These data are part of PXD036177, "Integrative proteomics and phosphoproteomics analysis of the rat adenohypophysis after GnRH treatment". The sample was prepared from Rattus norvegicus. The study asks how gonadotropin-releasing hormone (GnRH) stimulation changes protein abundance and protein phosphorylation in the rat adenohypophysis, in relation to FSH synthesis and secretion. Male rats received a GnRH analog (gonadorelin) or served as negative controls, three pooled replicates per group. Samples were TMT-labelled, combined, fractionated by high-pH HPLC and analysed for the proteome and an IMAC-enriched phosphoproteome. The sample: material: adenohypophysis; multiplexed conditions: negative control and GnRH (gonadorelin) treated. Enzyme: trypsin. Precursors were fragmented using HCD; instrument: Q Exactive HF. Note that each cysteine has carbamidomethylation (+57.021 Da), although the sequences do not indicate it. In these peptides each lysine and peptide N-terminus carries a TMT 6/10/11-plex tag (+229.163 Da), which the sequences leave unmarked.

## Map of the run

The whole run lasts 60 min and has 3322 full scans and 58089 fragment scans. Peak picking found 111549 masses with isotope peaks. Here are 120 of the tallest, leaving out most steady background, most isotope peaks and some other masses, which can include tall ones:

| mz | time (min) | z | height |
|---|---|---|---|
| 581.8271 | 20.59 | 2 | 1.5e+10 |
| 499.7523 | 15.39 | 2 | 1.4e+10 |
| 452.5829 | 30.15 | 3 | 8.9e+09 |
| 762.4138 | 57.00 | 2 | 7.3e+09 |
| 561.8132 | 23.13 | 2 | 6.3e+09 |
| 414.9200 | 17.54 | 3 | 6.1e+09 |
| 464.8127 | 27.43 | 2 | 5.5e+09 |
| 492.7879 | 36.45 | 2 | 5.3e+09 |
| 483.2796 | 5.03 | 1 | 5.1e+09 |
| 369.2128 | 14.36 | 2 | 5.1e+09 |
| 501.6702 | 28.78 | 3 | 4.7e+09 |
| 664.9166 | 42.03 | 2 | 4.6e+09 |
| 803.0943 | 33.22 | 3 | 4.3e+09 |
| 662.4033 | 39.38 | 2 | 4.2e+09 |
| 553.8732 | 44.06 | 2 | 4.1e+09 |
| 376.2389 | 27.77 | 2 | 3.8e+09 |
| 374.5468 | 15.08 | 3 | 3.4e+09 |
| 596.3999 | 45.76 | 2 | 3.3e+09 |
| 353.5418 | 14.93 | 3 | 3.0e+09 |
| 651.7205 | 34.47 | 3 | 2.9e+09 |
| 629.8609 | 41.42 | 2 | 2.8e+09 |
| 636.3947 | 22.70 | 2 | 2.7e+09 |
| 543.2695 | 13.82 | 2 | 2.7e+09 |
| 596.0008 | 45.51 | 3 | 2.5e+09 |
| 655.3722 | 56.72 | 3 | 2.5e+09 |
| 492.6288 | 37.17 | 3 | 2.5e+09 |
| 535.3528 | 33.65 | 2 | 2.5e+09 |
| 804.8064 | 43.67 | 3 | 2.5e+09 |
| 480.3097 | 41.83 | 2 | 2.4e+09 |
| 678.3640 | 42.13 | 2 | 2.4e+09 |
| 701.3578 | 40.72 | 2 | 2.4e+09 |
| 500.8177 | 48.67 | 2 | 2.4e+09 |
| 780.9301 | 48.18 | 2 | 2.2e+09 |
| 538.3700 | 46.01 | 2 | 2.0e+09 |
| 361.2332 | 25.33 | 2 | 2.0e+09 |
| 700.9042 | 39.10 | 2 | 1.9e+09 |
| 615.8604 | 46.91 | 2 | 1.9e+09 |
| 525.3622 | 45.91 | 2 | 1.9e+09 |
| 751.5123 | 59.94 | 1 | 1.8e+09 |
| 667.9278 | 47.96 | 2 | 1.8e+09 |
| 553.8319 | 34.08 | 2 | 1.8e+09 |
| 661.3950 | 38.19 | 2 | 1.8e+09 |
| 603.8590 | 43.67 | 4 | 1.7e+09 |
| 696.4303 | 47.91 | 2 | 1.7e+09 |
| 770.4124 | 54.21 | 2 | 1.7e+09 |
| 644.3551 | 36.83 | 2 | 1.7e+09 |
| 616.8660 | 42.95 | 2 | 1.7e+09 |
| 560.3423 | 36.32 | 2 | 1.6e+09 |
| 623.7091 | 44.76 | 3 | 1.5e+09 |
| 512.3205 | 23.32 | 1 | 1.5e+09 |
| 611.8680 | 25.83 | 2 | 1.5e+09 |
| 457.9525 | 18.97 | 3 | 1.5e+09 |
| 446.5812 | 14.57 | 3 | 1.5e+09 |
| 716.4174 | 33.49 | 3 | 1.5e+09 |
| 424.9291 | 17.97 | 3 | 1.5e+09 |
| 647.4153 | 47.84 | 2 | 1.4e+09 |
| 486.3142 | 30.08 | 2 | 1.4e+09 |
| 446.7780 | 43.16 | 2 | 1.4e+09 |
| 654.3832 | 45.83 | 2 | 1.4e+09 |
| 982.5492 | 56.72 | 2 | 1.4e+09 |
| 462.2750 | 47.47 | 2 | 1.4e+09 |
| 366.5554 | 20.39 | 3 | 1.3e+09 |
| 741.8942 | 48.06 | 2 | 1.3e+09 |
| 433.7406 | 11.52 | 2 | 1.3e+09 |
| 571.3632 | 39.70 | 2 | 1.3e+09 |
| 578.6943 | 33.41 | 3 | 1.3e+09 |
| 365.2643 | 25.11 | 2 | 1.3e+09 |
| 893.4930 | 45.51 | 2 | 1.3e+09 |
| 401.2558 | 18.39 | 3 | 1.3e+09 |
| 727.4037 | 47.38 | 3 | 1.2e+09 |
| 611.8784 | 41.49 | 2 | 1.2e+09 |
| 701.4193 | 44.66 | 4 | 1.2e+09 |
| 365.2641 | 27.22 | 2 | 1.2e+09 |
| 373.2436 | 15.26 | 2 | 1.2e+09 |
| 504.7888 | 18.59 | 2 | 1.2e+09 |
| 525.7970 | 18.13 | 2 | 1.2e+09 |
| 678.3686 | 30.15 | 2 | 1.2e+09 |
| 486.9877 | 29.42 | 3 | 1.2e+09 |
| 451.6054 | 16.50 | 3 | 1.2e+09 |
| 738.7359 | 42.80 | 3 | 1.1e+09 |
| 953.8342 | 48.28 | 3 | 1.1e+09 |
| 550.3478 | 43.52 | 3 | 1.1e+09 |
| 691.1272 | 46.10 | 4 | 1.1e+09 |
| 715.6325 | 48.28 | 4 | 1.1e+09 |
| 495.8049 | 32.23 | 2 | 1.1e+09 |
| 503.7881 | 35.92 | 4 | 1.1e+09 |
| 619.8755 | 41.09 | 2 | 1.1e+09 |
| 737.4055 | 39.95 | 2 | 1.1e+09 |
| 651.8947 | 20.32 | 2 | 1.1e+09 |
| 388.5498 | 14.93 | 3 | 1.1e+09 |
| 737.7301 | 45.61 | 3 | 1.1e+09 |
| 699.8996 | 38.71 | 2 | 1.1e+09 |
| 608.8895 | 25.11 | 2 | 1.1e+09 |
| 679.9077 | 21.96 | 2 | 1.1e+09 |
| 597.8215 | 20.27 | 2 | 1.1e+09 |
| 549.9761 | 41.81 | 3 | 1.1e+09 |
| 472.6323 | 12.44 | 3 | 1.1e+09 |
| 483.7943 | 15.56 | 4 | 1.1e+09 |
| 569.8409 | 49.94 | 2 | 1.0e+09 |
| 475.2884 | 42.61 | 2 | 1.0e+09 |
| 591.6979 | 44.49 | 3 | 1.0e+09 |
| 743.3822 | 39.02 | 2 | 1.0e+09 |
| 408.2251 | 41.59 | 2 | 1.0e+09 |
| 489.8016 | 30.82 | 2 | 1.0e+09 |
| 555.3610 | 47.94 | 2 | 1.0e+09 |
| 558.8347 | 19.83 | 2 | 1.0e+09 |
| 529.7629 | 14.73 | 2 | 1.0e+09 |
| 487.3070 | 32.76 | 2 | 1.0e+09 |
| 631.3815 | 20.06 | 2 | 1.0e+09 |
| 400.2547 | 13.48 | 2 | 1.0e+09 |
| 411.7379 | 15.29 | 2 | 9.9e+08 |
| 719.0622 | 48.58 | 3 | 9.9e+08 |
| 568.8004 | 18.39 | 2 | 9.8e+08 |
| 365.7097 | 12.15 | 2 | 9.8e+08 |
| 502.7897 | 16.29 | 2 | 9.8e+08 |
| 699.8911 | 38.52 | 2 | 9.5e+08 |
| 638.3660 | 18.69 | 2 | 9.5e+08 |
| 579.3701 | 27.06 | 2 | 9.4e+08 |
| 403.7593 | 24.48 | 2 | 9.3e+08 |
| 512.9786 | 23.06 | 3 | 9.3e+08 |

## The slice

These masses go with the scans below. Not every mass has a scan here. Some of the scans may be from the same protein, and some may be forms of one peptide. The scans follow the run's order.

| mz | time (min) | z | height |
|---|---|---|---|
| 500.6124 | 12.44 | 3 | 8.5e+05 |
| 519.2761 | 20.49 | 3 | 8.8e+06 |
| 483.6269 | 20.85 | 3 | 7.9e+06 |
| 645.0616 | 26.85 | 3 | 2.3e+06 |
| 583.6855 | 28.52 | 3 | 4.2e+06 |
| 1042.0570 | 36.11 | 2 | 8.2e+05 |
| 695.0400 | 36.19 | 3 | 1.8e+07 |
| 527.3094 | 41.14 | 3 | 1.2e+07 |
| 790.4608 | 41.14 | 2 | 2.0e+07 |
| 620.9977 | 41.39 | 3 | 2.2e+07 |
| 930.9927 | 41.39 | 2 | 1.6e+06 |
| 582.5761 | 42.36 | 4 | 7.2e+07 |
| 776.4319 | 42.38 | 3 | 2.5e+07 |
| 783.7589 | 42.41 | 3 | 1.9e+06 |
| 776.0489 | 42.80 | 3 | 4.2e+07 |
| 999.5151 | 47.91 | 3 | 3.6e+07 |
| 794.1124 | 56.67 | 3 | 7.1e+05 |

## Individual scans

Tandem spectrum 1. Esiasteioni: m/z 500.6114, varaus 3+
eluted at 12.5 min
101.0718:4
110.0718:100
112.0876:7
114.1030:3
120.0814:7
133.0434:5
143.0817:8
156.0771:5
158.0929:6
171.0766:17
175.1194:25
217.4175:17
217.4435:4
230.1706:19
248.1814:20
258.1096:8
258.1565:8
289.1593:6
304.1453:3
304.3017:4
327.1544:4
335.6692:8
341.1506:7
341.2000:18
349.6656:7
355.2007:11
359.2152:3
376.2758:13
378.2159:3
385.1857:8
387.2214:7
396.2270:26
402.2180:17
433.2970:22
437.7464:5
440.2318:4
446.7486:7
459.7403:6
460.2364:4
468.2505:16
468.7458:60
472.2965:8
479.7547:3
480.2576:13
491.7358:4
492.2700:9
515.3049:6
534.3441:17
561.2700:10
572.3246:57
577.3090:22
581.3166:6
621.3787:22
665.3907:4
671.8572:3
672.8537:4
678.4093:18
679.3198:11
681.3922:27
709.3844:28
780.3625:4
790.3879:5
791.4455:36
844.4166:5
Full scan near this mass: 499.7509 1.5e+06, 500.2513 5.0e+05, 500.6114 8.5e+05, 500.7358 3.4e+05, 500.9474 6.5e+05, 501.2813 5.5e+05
Ions assigned: 376.2758 y1 +K, 433.2970 y2 +G, 534.3441 y3 +T, 621.3787 y4 +S, 791.4455 y6 +P[+15.9949]G, 396.2270 y6 2+, 402.2180 b2 +GD, 515.3049 b3 +I, 572.3246 b4 +G, 709.3844 b5 +H, 355.2007 b5 2+, 440.2318 b7 2+ +P[+15.9949]G, 387.2214 y6-H2O 2+, 681.3922 a5, 143.0817 int. P[+15.9949]G-CO, 171.0766 int. P[+15.9949]G, 258.1096 int. P[+15.9949]GS, 110.0718 immonium H, 230.1706 cleaved tag
Best candidate: GDIGHP[+15.9949]GSTGK
ID confidence: fair, 75%
From: Collagen type IV alpha 6 chain (Col4a6, A0ABK0M462), if the peptide is right

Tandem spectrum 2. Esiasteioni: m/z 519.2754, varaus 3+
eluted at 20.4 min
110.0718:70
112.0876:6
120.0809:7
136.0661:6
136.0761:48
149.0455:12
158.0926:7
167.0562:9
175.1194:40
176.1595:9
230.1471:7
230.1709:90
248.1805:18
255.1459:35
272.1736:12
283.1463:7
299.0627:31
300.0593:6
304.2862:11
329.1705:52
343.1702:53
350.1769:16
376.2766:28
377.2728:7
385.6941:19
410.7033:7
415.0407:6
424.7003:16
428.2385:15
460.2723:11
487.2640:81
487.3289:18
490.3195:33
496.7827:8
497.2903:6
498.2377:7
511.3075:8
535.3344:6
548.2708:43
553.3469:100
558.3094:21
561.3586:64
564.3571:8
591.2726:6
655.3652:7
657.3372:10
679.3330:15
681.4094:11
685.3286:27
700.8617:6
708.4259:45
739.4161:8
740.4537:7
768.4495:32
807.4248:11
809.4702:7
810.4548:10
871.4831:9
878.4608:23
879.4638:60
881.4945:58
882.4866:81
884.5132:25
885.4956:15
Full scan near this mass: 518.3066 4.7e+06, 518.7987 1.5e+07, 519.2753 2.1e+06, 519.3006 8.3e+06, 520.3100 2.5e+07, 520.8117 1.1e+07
Ions assigned: 376.2766 y1 +K, 490.3195 y2 +N, 561.3586 y3 +A, 708.4259 y4 +F, 871.4831 y5 +Y, 548.2708 b3 +GTC, 685.3286 b4 +H, 343.1702 b4 2+, 424.7003 b5 2+ +Y, 498.2377 b6 2+ +F, 657.3372 a4, 110.0718 immonium H, 120.0809 immonium F, 136.0761 immonium Y, 230.1709 cleaved tag
Best candidate: GTCHYFANK
ID confidence: firm, 99%
From: Collagen type IV alpha 6 chain (Col4a6, A0ABK0M462)

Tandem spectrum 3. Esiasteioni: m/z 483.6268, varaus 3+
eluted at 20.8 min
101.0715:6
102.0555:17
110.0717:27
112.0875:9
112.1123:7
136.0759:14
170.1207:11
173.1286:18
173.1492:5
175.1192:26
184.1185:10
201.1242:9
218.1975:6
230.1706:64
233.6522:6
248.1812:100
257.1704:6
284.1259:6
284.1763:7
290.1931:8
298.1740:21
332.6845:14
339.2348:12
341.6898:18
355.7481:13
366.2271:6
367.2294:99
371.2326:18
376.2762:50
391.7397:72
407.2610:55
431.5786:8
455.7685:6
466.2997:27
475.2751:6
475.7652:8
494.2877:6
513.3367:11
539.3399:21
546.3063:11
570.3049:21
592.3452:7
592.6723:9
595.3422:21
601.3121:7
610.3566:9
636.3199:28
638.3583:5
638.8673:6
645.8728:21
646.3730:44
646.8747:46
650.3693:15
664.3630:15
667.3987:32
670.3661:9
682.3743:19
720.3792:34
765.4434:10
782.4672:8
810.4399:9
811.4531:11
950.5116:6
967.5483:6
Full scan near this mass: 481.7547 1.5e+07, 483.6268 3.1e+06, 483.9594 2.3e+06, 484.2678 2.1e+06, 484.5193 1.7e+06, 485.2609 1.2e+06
Ions assigned: 376.2762 y1 +K, 539.3399 y2 +Y, 667.3987 y3 +Q, 950.5116 y6 +PAD, 475.7652 y6 2+, 782.4672 b5, 391.7397 b5 2+, 455.7685 b6 2+ +Q, 650.3693 y3-NH3, 290.1931 b3-NH3 2+, 765.4434 b5-NH3, 284.1259 int. PAD, 101.0715 immonium Q, 112.0875 immonium R-NH3, 136.0759 immonium Y, 230.1706 cleaved tag
Best candidate: IRPADQYK
ID confidence: good, 95%
From: Unconventional myosin-VI (Myo6, A0A8I6ACM8)

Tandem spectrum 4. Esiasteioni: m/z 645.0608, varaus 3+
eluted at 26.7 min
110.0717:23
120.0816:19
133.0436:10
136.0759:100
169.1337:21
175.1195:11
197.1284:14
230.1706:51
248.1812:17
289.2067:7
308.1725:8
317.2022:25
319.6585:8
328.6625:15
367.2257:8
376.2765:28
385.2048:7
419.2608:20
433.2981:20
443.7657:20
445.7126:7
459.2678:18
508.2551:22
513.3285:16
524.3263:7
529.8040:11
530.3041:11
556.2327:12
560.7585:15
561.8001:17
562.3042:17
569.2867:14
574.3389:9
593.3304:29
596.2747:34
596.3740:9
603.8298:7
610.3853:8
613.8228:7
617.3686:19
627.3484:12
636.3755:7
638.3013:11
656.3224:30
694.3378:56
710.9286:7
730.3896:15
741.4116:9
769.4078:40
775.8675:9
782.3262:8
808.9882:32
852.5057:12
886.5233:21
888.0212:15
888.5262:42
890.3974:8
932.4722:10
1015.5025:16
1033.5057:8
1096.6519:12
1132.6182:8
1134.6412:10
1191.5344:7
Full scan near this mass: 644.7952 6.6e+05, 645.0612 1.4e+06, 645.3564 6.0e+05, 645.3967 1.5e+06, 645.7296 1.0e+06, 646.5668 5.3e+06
Ions assigned: 376.2765 y1 +K, 886.5233 y6, 443.7657 y6 2+, 1096.6519 y8 +PL, 710.9286 y11 2+ +PAR, 808.9882 y13 2+ +PV, 317.2022 b1 +S, 513.3285 b3 +PV, 610.3853 b4 +P, 419.2608 b6 2+ +AR, 524.3263 b8 2+ +PL, 574.3389 y3-NH3, 459.2678 b7-NH3 2+, 289.2067 a1, 593.3304 int. PLPPTS, 230.1706 cleaved tag
Best candidate: SPVPARPLPPTSQK
ID confidence: good, 90%
From: LSM14A mRNA processing body assembly factor (Lsm14a, A0A0G2JUK2)

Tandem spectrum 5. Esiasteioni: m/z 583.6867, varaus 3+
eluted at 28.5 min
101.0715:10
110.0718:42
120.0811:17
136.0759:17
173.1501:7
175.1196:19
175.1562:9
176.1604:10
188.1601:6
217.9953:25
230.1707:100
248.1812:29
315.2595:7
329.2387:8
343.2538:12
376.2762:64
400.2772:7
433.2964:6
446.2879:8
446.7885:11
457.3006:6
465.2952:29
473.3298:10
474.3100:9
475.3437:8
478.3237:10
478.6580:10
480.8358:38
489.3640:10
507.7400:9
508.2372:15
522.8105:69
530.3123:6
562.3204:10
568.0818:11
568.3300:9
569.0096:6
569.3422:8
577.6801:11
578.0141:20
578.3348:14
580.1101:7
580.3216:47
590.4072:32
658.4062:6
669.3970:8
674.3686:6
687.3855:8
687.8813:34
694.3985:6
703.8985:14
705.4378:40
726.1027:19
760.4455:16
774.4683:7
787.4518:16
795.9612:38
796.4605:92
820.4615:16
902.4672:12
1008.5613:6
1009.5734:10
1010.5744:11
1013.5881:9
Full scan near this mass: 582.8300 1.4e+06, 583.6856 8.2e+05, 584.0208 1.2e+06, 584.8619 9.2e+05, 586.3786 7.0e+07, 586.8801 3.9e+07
Ions assigned: 376.2762 y1 +K, 489.3640 y2 +L, 590.4072 y3 +T, 705.4378 y4 +D, 820.4615 y5 +N[+0.9840], 703.8985 y8 2+ +NKD, 343.2538 b1 +L, 457.3006 b2 +N, 465.2952 b4 2+ +KD, 522.8105 b5 2+ +N[+0.9840], 580.3216 b6 2+ +D, 687.3855 b8 2+ +TL, 315.2595 a1, 577.6801 p-H2O 3+, 578.0141 p-NH3 3+, 230.1707 cleaved tag
Best candidate: LNKDN[+0.9840]DTLK
ID confidence: firm, 99%
From: Golgi reassembly-stacking protein 2 (Gorasp2, Q9R064)

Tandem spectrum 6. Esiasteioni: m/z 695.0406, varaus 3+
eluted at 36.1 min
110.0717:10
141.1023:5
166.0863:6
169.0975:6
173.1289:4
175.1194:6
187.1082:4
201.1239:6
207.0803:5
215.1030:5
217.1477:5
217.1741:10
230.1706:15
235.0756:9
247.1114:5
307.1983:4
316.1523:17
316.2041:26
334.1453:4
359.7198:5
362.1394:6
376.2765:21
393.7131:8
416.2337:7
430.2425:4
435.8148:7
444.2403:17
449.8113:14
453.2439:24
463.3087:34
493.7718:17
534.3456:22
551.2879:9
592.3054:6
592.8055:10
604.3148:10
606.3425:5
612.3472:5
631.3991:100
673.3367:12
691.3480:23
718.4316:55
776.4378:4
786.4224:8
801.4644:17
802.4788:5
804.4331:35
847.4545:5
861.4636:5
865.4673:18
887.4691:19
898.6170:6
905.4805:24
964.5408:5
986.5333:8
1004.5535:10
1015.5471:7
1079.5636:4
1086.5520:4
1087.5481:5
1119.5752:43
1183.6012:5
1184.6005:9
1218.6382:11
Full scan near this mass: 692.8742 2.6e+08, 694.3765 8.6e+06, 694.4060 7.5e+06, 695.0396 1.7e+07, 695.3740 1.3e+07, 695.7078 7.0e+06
Ions assigned: 376.2765 y1 +K, 463.3087 y2 +S, 534.3456 y3 +A, 631.3991 y4 +P, 316.2041 y4 2+, 718.4316 y5 +S, 359.7198 y5 2+, 865.4673 y6 +M[+15.9949], 964.5408 y7 +V, 1079.5636 y8 +D, 416.2337 b2 +AD, 604.3148 b4 +TS, 691.3480 b5 +S, 804.4331 b6 +L, 905.4805 b7 +T, 1004.5535 b8 +V, 1119.5752 b9 +D, 1218.6382 b10 +V, 307.1983 y4-H2O 2+, 801.4644 y6-CH4SO, 847.4545 y6-H2O, 673.3367 b5-H2O, 786.4224 b6-H2O, 887.4691 b7-H2O, 986.5333 b8-H2O, 776.4378 a6, 141.1023 int. PA-CO, 169.0975 int. PA, 173.1289 int. SL-CO, 187.1082 int. VD-CO, 201.1239 int. SL, 207.0803 int. M[+15.9949]S-CO, 215.1030 int. VD, 235.0756 int. M[+15.9949]S, 247.1114 int. VM[+15.9949], 316.1523 int. TVD, 334.1453 int. VM[+15.9949]S, 362.1394 int. DVM[+15.9949], 230.1706 cleaved tag
Best candidate: ADTSSLTVDVM[+15.9949]SPASK
ID confidence: firm, 99%
From: Golgi reassembly-stacking protein 2 (Gorasp2, Q9R064)

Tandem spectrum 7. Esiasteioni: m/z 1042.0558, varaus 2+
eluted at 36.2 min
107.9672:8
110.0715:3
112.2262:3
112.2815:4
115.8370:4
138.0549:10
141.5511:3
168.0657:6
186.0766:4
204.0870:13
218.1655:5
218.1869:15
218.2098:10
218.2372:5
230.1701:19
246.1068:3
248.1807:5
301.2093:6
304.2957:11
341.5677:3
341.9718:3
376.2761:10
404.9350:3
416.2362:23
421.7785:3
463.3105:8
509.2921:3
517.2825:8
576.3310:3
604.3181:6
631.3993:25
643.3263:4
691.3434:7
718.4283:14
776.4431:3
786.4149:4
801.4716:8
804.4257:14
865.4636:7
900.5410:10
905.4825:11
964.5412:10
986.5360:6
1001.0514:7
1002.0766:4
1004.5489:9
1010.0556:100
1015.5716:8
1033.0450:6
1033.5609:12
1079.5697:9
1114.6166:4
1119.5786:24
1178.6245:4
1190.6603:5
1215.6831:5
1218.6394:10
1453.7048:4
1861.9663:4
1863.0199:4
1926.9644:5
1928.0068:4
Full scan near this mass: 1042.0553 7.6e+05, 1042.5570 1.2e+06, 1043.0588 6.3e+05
Same neutral mass as scan 6, at another charge and at about the same time. Recurring here: that scan's b10, y1, y2, y4, y5, y6, y7 and y8.
Ions assigned: 376.2761 y1 +K, 463.3105 y2 +S, 631.3993 y4 +PA, 718.4283 y5 +S, 865.4636 y6 +M[+15.9949], 964.5412 y7 +V, 1079.5697 y8 +D, 1178.6245 y9 +V, 301.2093 b1 +A, 416.2362 b2 +D, 517.2825 b3 +T, 604.3181 b4 +S, 691.3434 b5 +S, 804.4257 b6 +L, 905.4825 b7 +T, 1004.5489 b8 +V, 1119.5786 b9 +D, 1218.6394 b10 +V, 801.4716 y6-CH4SO, 900.5410 y7-CH4SO, 1015.5716 y8-CH4SO, 1215.6831 y10-CH4SO, 786.4149 b6-H2O, 986.5360 b8-H2O, 1010.0556 p-CH4SO 2+, 1033.0450 p-H2O 2+, 230.1701 cleaved tag
Best candidate: ADTSSLTVDVM[+15.9949]SPASK
ID confidence: firm, 99%
From: Golgi reassembly-stacking protein 2 (Gorasp2, Q9R064)

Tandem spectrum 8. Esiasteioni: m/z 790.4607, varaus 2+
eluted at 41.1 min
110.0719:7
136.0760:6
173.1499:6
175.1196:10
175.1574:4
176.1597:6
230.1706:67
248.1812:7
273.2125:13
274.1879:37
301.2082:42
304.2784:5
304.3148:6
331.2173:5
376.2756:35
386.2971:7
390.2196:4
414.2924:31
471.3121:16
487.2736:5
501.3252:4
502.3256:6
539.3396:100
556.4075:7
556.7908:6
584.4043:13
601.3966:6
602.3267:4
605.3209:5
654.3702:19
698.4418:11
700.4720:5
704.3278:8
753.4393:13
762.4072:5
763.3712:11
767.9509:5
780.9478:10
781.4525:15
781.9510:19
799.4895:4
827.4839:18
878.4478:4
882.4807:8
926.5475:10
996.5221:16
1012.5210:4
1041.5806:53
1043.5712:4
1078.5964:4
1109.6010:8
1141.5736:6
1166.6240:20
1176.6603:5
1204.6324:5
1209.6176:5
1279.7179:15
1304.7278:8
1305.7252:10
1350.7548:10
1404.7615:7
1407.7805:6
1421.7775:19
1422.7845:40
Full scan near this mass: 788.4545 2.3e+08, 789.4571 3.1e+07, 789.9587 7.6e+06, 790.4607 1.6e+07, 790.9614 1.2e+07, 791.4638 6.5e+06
Ions assigned: 376.2756 y1 +K, 539.3396 y2 +Y, 654.3702 y3 +D, 753.4393 y4 +V, 882.4807 y5 +E, 996.5221 y6 +N, 1109.6010 y7 +L, 1166.6240 y8 +G, 1279.7179 y9 +L, 301.2082 b1 +A, 414.2924 b2 +L, 471.3121 b3 +G, 584.4043 b4 +L, 698.4418 b5 +N, 827.4839 b6 +E, 926.5475 b7 +V, 1041.5806 b8 +D, 1204.6324 b9 +Y, 273.2125 a1, 386.2971 a2, 556.4075 a4, 799.4895 a6, 781.4525 p-H2O 2+, 781.9510 p-NH3 2+, 136.0760 immonium Y, 230.1706 cleaved tag
Best candidate: ALGLNEVDYK
ID confidence: firm, 99%
From: Unconventional myosin-VI (Myo6, A0A8I6ACM8)

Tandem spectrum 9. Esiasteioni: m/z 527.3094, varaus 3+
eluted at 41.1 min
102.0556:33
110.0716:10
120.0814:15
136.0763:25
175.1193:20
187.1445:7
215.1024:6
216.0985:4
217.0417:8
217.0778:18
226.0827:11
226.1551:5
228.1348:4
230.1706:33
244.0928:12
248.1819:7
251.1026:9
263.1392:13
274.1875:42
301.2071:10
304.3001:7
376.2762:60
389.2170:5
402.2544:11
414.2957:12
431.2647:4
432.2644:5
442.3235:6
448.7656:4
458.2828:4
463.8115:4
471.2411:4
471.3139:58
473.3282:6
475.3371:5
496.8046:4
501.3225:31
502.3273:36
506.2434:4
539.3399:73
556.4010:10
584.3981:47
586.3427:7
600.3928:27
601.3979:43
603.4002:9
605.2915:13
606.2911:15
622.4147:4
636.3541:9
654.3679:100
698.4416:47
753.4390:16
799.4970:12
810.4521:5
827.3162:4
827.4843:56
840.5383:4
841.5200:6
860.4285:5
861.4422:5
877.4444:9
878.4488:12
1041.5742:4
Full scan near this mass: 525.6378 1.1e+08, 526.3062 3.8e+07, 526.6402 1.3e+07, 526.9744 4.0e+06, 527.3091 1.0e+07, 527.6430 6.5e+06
Same neutral mass as scan 8, in a different charge state and at about the same time. Shared peaks include scan 8's b4, b5, b6, b8, y1, y2, y3 and y4.
Ions assigned: 376.2762 y1 +K, 539.3399 y2 +Y, 654.3679 y3 +D, 753.4390 y4 +V, 301.2071 b1 +A, 414.2957 b2 +L, 471.3139 b3 +G, 584.3981 b4 +L, 698.4416 b5 +N, 827.4843 b6 +E, 1041.5742 b8 +VD, 636.3541 y3-H2O, 810.4521 b6-NH3, 556.4010 a4, 215.1024 int. VD, 216.0985 int. NE-CO, 226.0827 int. NE-H2O, 228.1348 int. LN, 244.0928 int. NE, 102.0556 immonium E, 136.0763 immonium Y, 230.1706 cleaved tag
Best candidate: ALGLNEVDYK
ID confidence: firm, 99%
From: Unconventional myosin-VI (Myo6, A0A8I6ACM8)

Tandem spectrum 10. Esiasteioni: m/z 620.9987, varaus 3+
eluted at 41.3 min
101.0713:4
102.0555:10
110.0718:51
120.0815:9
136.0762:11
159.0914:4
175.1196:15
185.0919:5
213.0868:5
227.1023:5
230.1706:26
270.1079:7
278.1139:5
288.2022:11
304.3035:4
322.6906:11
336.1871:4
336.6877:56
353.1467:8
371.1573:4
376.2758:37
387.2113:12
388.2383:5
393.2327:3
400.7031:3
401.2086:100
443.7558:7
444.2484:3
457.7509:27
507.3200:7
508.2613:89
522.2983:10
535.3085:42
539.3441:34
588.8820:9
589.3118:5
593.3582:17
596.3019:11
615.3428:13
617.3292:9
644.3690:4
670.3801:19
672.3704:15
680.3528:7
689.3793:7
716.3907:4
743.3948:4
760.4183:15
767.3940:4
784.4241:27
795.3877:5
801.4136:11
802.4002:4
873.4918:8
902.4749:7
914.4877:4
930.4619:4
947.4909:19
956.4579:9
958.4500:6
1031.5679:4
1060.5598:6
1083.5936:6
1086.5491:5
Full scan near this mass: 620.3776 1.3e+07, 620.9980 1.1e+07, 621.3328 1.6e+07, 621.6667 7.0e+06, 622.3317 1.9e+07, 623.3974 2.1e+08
Ions assigned: 376.2758 y1 +K, 539.3441 y2 +Y, 670.3801 y3 +M, 784.4241 y4 +N, 947.4909 y5 +Y, 1060.5598 y6 +L, 388.2383 b2 +AS, 535.3085 b3 +F, 672.3704 b4 +H, 336.6877 b4 2+, 801.4136 b5 +E, 401.2086 b5 2+, 914.4877 b6 +L, 457.7509 b6 2+, 596.3019 b8 2+ +YN, 767.3940 y4-NH3, 930.4619 y5-NH3, 507.3200 a3, 644.3690 a4, 278.1139 int. YN, 102.0555 immonium E, 110.0718 immonium H, 120.0815 immonium F, 136.0762 immonium Y, 230.1706 cleaved tag
Best candidate: ASFHELYNMYK
ID confidence: firm, 99%
From: Unconventional myosin-VI (Myo6, A0A8I6ACM8)

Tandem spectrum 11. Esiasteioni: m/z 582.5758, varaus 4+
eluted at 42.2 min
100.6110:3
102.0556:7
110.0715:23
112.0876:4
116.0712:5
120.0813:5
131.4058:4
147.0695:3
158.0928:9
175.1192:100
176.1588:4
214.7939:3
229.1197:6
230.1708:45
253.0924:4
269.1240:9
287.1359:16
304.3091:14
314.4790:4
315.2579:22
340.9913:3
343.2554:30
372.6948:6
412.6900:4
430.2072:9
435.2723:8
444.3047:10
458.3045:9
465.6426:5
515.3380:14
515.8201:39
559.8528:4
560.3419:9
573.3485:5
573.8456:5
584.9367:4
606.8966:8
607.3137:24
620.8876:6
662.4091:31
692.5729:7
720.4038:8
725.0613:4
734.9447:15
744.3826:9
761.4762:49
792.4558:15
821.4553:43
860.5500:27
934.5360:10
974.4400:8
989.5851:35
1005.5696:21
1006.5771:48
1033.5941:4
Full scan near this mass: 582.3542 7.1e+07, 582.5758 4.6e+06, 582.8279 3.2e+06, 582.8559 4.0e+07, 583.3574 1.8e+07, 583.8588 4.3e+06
Ions assigned: 175.1192 y1 +R, 435.2723 y3 +FI, 607.3137 y5 +GD, 744.3826 y6 +H, 372.6948 y6 2+, 430.2072 y7 2+ +D, 974.4400 y8 +D, 458.3045 b5 2+, 515.8201 b6 2+ +D, 620.8876 b8 2+ +PL, 734.9447 b10 2+ +LD, 792.4558 b11 2+ +D, 158.0928 y1-NH3, 110.0715 immonium H, 112.0876 immonium R-NH3, 120.0813 immonium F, 230.1708 cleaved tag
Best candidate: AGSLKDPLLDDHGDFIR
ID confidence: firm, 99%
From: Unconventional myosin-VI (Myo6, A0A8I6ACM8)
Probable co-eluting peptide: ITAFVVER, 2+, precursor 582.35. Ions: 444.3047 b2, 515.3380 b3, 662.4091 b4, 720.4038 y6, 761.4762 b5, 821.4553 y7, 860.5500 b6, 989.5851 b7

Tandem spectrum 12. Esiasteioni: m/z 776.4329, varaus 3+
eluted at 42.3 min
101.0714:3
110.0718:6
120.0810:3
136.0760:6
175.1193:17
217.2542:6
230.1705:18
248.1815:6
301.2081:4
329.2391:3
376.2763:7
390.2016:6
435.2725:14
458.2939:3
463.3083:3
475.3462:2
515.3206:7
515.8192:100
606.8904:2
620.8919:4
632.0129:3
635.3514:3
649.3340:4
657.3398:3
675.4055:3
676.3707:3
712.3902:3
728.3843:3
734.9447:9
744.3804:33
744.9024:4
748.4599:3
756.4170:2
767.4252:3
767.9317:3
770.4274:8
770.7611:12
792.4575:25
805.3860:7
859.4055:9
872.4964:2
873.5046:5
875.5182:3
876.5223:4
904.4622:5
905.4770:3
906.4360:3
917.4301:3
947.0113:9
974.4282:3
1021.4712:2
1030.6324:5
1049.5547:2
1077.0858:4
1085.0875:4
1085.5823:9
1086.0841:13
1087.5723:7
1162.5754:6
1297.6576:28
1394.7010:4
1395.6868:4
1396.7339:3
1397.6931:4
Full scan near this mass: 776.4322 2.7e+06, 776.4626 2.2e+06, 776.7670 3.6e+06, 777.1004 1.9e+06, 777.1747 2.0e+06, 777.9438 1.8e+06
The same neutral mass as scan 11, in a different charge state and at about the same time. Shared peaks include scan 11's b6 2+, b8 2+, b10 2+, b11 2+, y1, y3, y6 and y8.
Ions assigned: 175.1193 y1 +R, 435.2725 y3 +FI, 744.3804 y6 +HGD, 859.4055 y7 +D, 974.4282 y8 +D, 1297.6576 y11 +PLL, 649.3340 y11 2+, 301.2081 b1 +A, 1030.6324 b6, 515.8192 b6 2+, 620.8919 b8 2+ +PL, 734.9447 b10 2+ +LD, 792.4575 b11 2+ +D, 947.0113 b14 2+ +HGD, 1077.0858 b16 2+ +FI, 770.4274 p-H2O 3+, 770.7611 p-NH3 3+, 110.0718 immonium H, 120.0810 immonium F, 230.1705 cleaved tag
Best candidate: AGSLKDPLLDDHGDFIR
ID confidence: firm, 99%
From: Unconventional myosin-VI (Myo6, A0A8I6ACM8)

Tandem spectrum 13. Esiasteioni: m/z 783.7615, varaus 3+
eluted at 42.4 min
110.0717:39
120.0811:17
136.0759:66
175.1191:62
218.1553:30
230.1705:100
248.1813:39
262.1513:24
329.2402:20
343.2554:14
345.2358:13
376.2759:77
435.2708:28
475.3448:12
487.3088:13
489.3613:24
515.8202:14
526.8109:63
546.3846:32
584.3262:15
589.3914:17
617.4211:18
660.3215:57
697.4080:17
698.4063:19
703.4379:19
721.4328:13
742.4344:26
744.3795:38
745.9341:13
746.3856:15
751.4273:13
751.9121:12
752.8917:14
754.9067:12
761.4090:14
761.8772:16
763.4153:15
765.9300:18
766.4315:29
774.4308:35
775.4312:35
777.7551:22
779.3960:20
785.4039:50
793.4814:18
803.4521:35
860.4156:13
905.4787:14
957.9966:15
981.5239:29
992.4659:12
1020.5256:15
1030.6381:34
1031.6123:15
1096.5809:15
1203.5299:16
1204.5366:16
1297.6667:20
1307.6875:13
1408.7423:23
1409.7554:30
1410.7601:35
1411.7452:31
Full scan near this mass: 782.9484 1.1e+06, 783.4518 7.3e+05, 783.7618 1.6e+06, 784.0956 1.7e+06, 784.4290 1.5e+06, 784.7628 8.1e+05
Ions assigned: 175.1191 y1 +R, 435.2708 y3 +FI, 744.3795 y6 +HGD, 660.3215 y11 2+, 1030.6381 b6, 515.8202 b6 2+, 745.9341 b10 2+, 803.4521 b11 2+ +D, 957.9966 b14 2+ +HGD, 777.7551 p-H2O 3+, 110.0717 immonium H, 120.0811 immonium F, 230.1705 cleaved tag
Best candidate: AGSLKDPLLDDHGDFIR plus a sodium ion in place of a proton (+21.982 Da), site not determined
ID confidence: speculative, 25%
From: Unconventional myosin-VI (Myo6, A0A8I6ACM8), if the peptide is right

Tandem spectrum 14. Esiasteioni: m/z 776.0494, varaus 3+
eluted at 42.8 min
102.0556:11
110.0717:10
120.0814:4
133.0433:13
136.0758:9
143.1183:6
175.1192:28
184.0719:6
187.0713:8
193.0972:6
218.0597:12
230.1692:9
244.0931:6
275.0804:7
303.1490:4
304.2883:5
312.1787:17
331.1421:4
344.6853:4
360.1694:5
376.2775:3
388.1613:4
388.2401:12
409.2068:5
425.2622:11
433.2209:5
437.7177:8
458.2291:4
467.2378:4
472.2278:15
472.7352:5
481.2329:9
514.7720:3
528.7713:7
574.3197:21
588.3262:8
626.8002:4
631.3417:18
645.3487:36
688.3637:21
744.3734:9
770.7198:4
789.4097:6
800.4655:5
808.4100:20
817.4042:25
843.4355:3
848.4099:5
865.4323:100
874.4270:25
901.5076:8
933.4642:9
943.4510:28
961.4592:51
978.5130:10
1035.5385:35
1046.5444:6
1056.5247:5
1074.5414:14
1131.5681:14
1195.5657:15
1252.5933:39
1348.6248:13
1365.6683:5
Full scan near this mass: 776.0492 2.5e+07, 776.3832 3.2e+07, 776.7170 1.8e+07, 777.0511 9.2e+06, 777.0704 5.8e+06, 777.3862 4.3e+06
Ions assigned: 175.1192 y1 +R, 312.1787 y2 +H, 425.2622 y3 +L, 588.3262 y4 +Y, 645.3487 y5 +G, 808.4100 y6 +Y, 865.4323 y7 +G, 433.2209 y7 2+, 978.5130 y8 +I, 1035.5385 y9 +G, 1195.5657 y10 +C, 1252.5933 y11 +G, 626.8002 y11 2+, 1365.6683 y12 +L, 388.2401 b2 +SA, 574.3197 b3 +W, 631.3417 b4 +G, 688.3637 b5 +G, 817.4042 b6 +E, 874.4270 b7 +G, 961.4592 b8 +S, 1074.5414 b9 +L, 1131.5681 b10 +G, 1348.6248 b12 +CG, 943.4510 b8-H2O, 1056.5247 b9-H2O, 789.4097 a6, 933.4642 a8, 1046.5444 a9, 187.0713 int. GE, 218.0597 int. GC, 244.0931 int. GGE, 275.0804 int. GCG, 331.1421 int. LGC, 102.0556 immonium E, 110.0717 immonium H, 133.0433 immonium C(cam), 136.0758 immonium Y, 230.1692 cleaved tag
Best candidate: SAWGGEGSLGCGIGYGYLHR
ID confidence: firm, 99%
From: Golgi reassembly-stacking protein 2 (Gorasp2, Q9R064)

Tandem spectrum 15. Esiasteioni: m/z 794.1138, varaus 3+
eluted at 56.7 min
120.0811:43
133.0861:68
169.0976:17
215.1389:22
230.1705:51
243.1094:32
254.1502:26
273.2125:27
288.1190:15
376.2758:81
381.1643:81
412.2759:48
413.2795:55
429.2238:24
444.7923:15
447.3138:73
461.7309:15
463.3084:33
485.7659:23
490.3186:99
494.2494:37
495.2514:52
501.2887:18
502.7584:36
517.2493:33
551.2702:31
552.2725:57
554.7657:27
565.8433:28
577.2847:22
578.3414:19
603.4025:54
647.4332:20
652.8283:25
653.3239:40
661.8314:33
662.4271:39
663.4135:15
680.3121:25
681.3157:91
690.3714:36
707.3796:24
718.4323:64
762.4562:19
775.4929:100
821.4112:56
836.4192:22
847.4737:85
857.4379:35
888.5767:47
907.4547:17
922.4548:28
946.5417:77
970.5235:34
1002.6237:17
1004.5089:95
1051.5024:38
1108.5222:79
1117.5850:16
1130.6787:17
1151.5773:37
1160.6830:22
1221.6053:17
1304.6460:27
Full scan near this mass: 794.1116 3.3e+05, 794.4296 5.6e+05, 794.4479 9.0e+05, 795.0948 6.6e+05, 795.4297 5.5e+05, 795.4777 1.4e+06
Ions assigned: 376.2758 y1 +K, 463.3084 y2 +S, 578.3414 y3 +D, 707.3796 y4 +E, 836.4192 y5 +E, 907.4547 y6 +A, 1004.5089 y7 +P, 502.7584 y7 2+, 1151.5773 y8 +F, 775.4929 b5, 888.5767 b6 +I, 1002.6237 b7 +N, 1130.6787 b8 +Q, 494.2494 y7-NH3 2+, 120.0811 immonium F, 230.1705 cleaved tag
Best candidate: TFLALINQVFPAEEDSK
ID confidence: firm, 99%
From: Unconventional myosin-VI (Myo6, A0A8I6ACM8)

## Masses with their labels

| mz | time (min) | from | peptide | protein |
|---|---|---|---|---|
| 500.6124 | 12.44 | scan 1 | GDIGHP[+15.9949]GSTGK (uncertain) | Col4a6, if the peptide is right |
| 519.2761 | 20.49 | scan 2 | GTCHYFANK | Col4a6 |
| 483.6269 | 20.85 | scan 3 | IRPADQYK | Myo6 |
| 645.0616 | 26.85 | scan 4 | SPVPARPLPPTSQK | Lsm14a |
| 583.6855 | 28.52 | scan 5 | LNKDN[+0.9840]DTLK | Gorasp2 |
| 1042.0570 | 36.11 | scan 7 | ADTSSLTVDVM[+15.9949]SPASK | Gorasp2 |
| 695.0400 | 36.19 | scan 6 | ADTSSLTVDVM[+15.9949]SPASK | Gorasp2 |
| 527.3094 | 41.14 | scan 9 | ALGLNEVDYK | Myo6 |
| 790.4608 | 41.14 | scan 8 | ALGLNEVDYK | Myo6 |
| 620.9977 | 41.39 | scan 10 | ASFHELYNMYK | Myo6 |
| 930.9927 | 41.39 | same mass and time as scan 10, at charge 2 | ASFHELYNMYK | Myo6 |
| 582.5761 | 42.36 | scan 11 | AGSLKDPLLDDHGDFIR | Myo6 |
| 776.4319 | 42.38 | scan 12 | AGSLKDPLLDDHGDFIR | Myo6 |
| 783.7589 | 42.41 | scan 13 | AGSLKDPLLDDHGDFIR and a sodium ion in place of a proton (+21.982 Da), position not fixed by the fragments (only a guess) | Myo6, if the peptide is right |
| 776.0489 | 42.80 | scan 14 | SAWGGEGSLGCGIGYGYLHR | Gorasp2 |
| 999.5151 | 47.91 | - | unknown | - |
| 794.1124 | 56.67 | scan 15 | TFLALINQVFPAEEDSK | Myo6 |

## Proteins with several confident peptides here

- Scans 3, 8, 9, 10, 11, 12 and 15: 5 peptides of Unconventional myosin-VI (Myo6, A0A8I6ACM8). These scans cover residues 40-56, 303-319, 709-719, 741-750 and 1185-1192 of its 1294 residues. Scan 13 may belong here too.
- Scans 5, 6, 7 and 14: 3 peptides of Golgi reassembly-stacking protein 2 (Gorasp2, Q9R064). These scans cover residues 48-56, 182-201 and 407-422 of its 454 residues.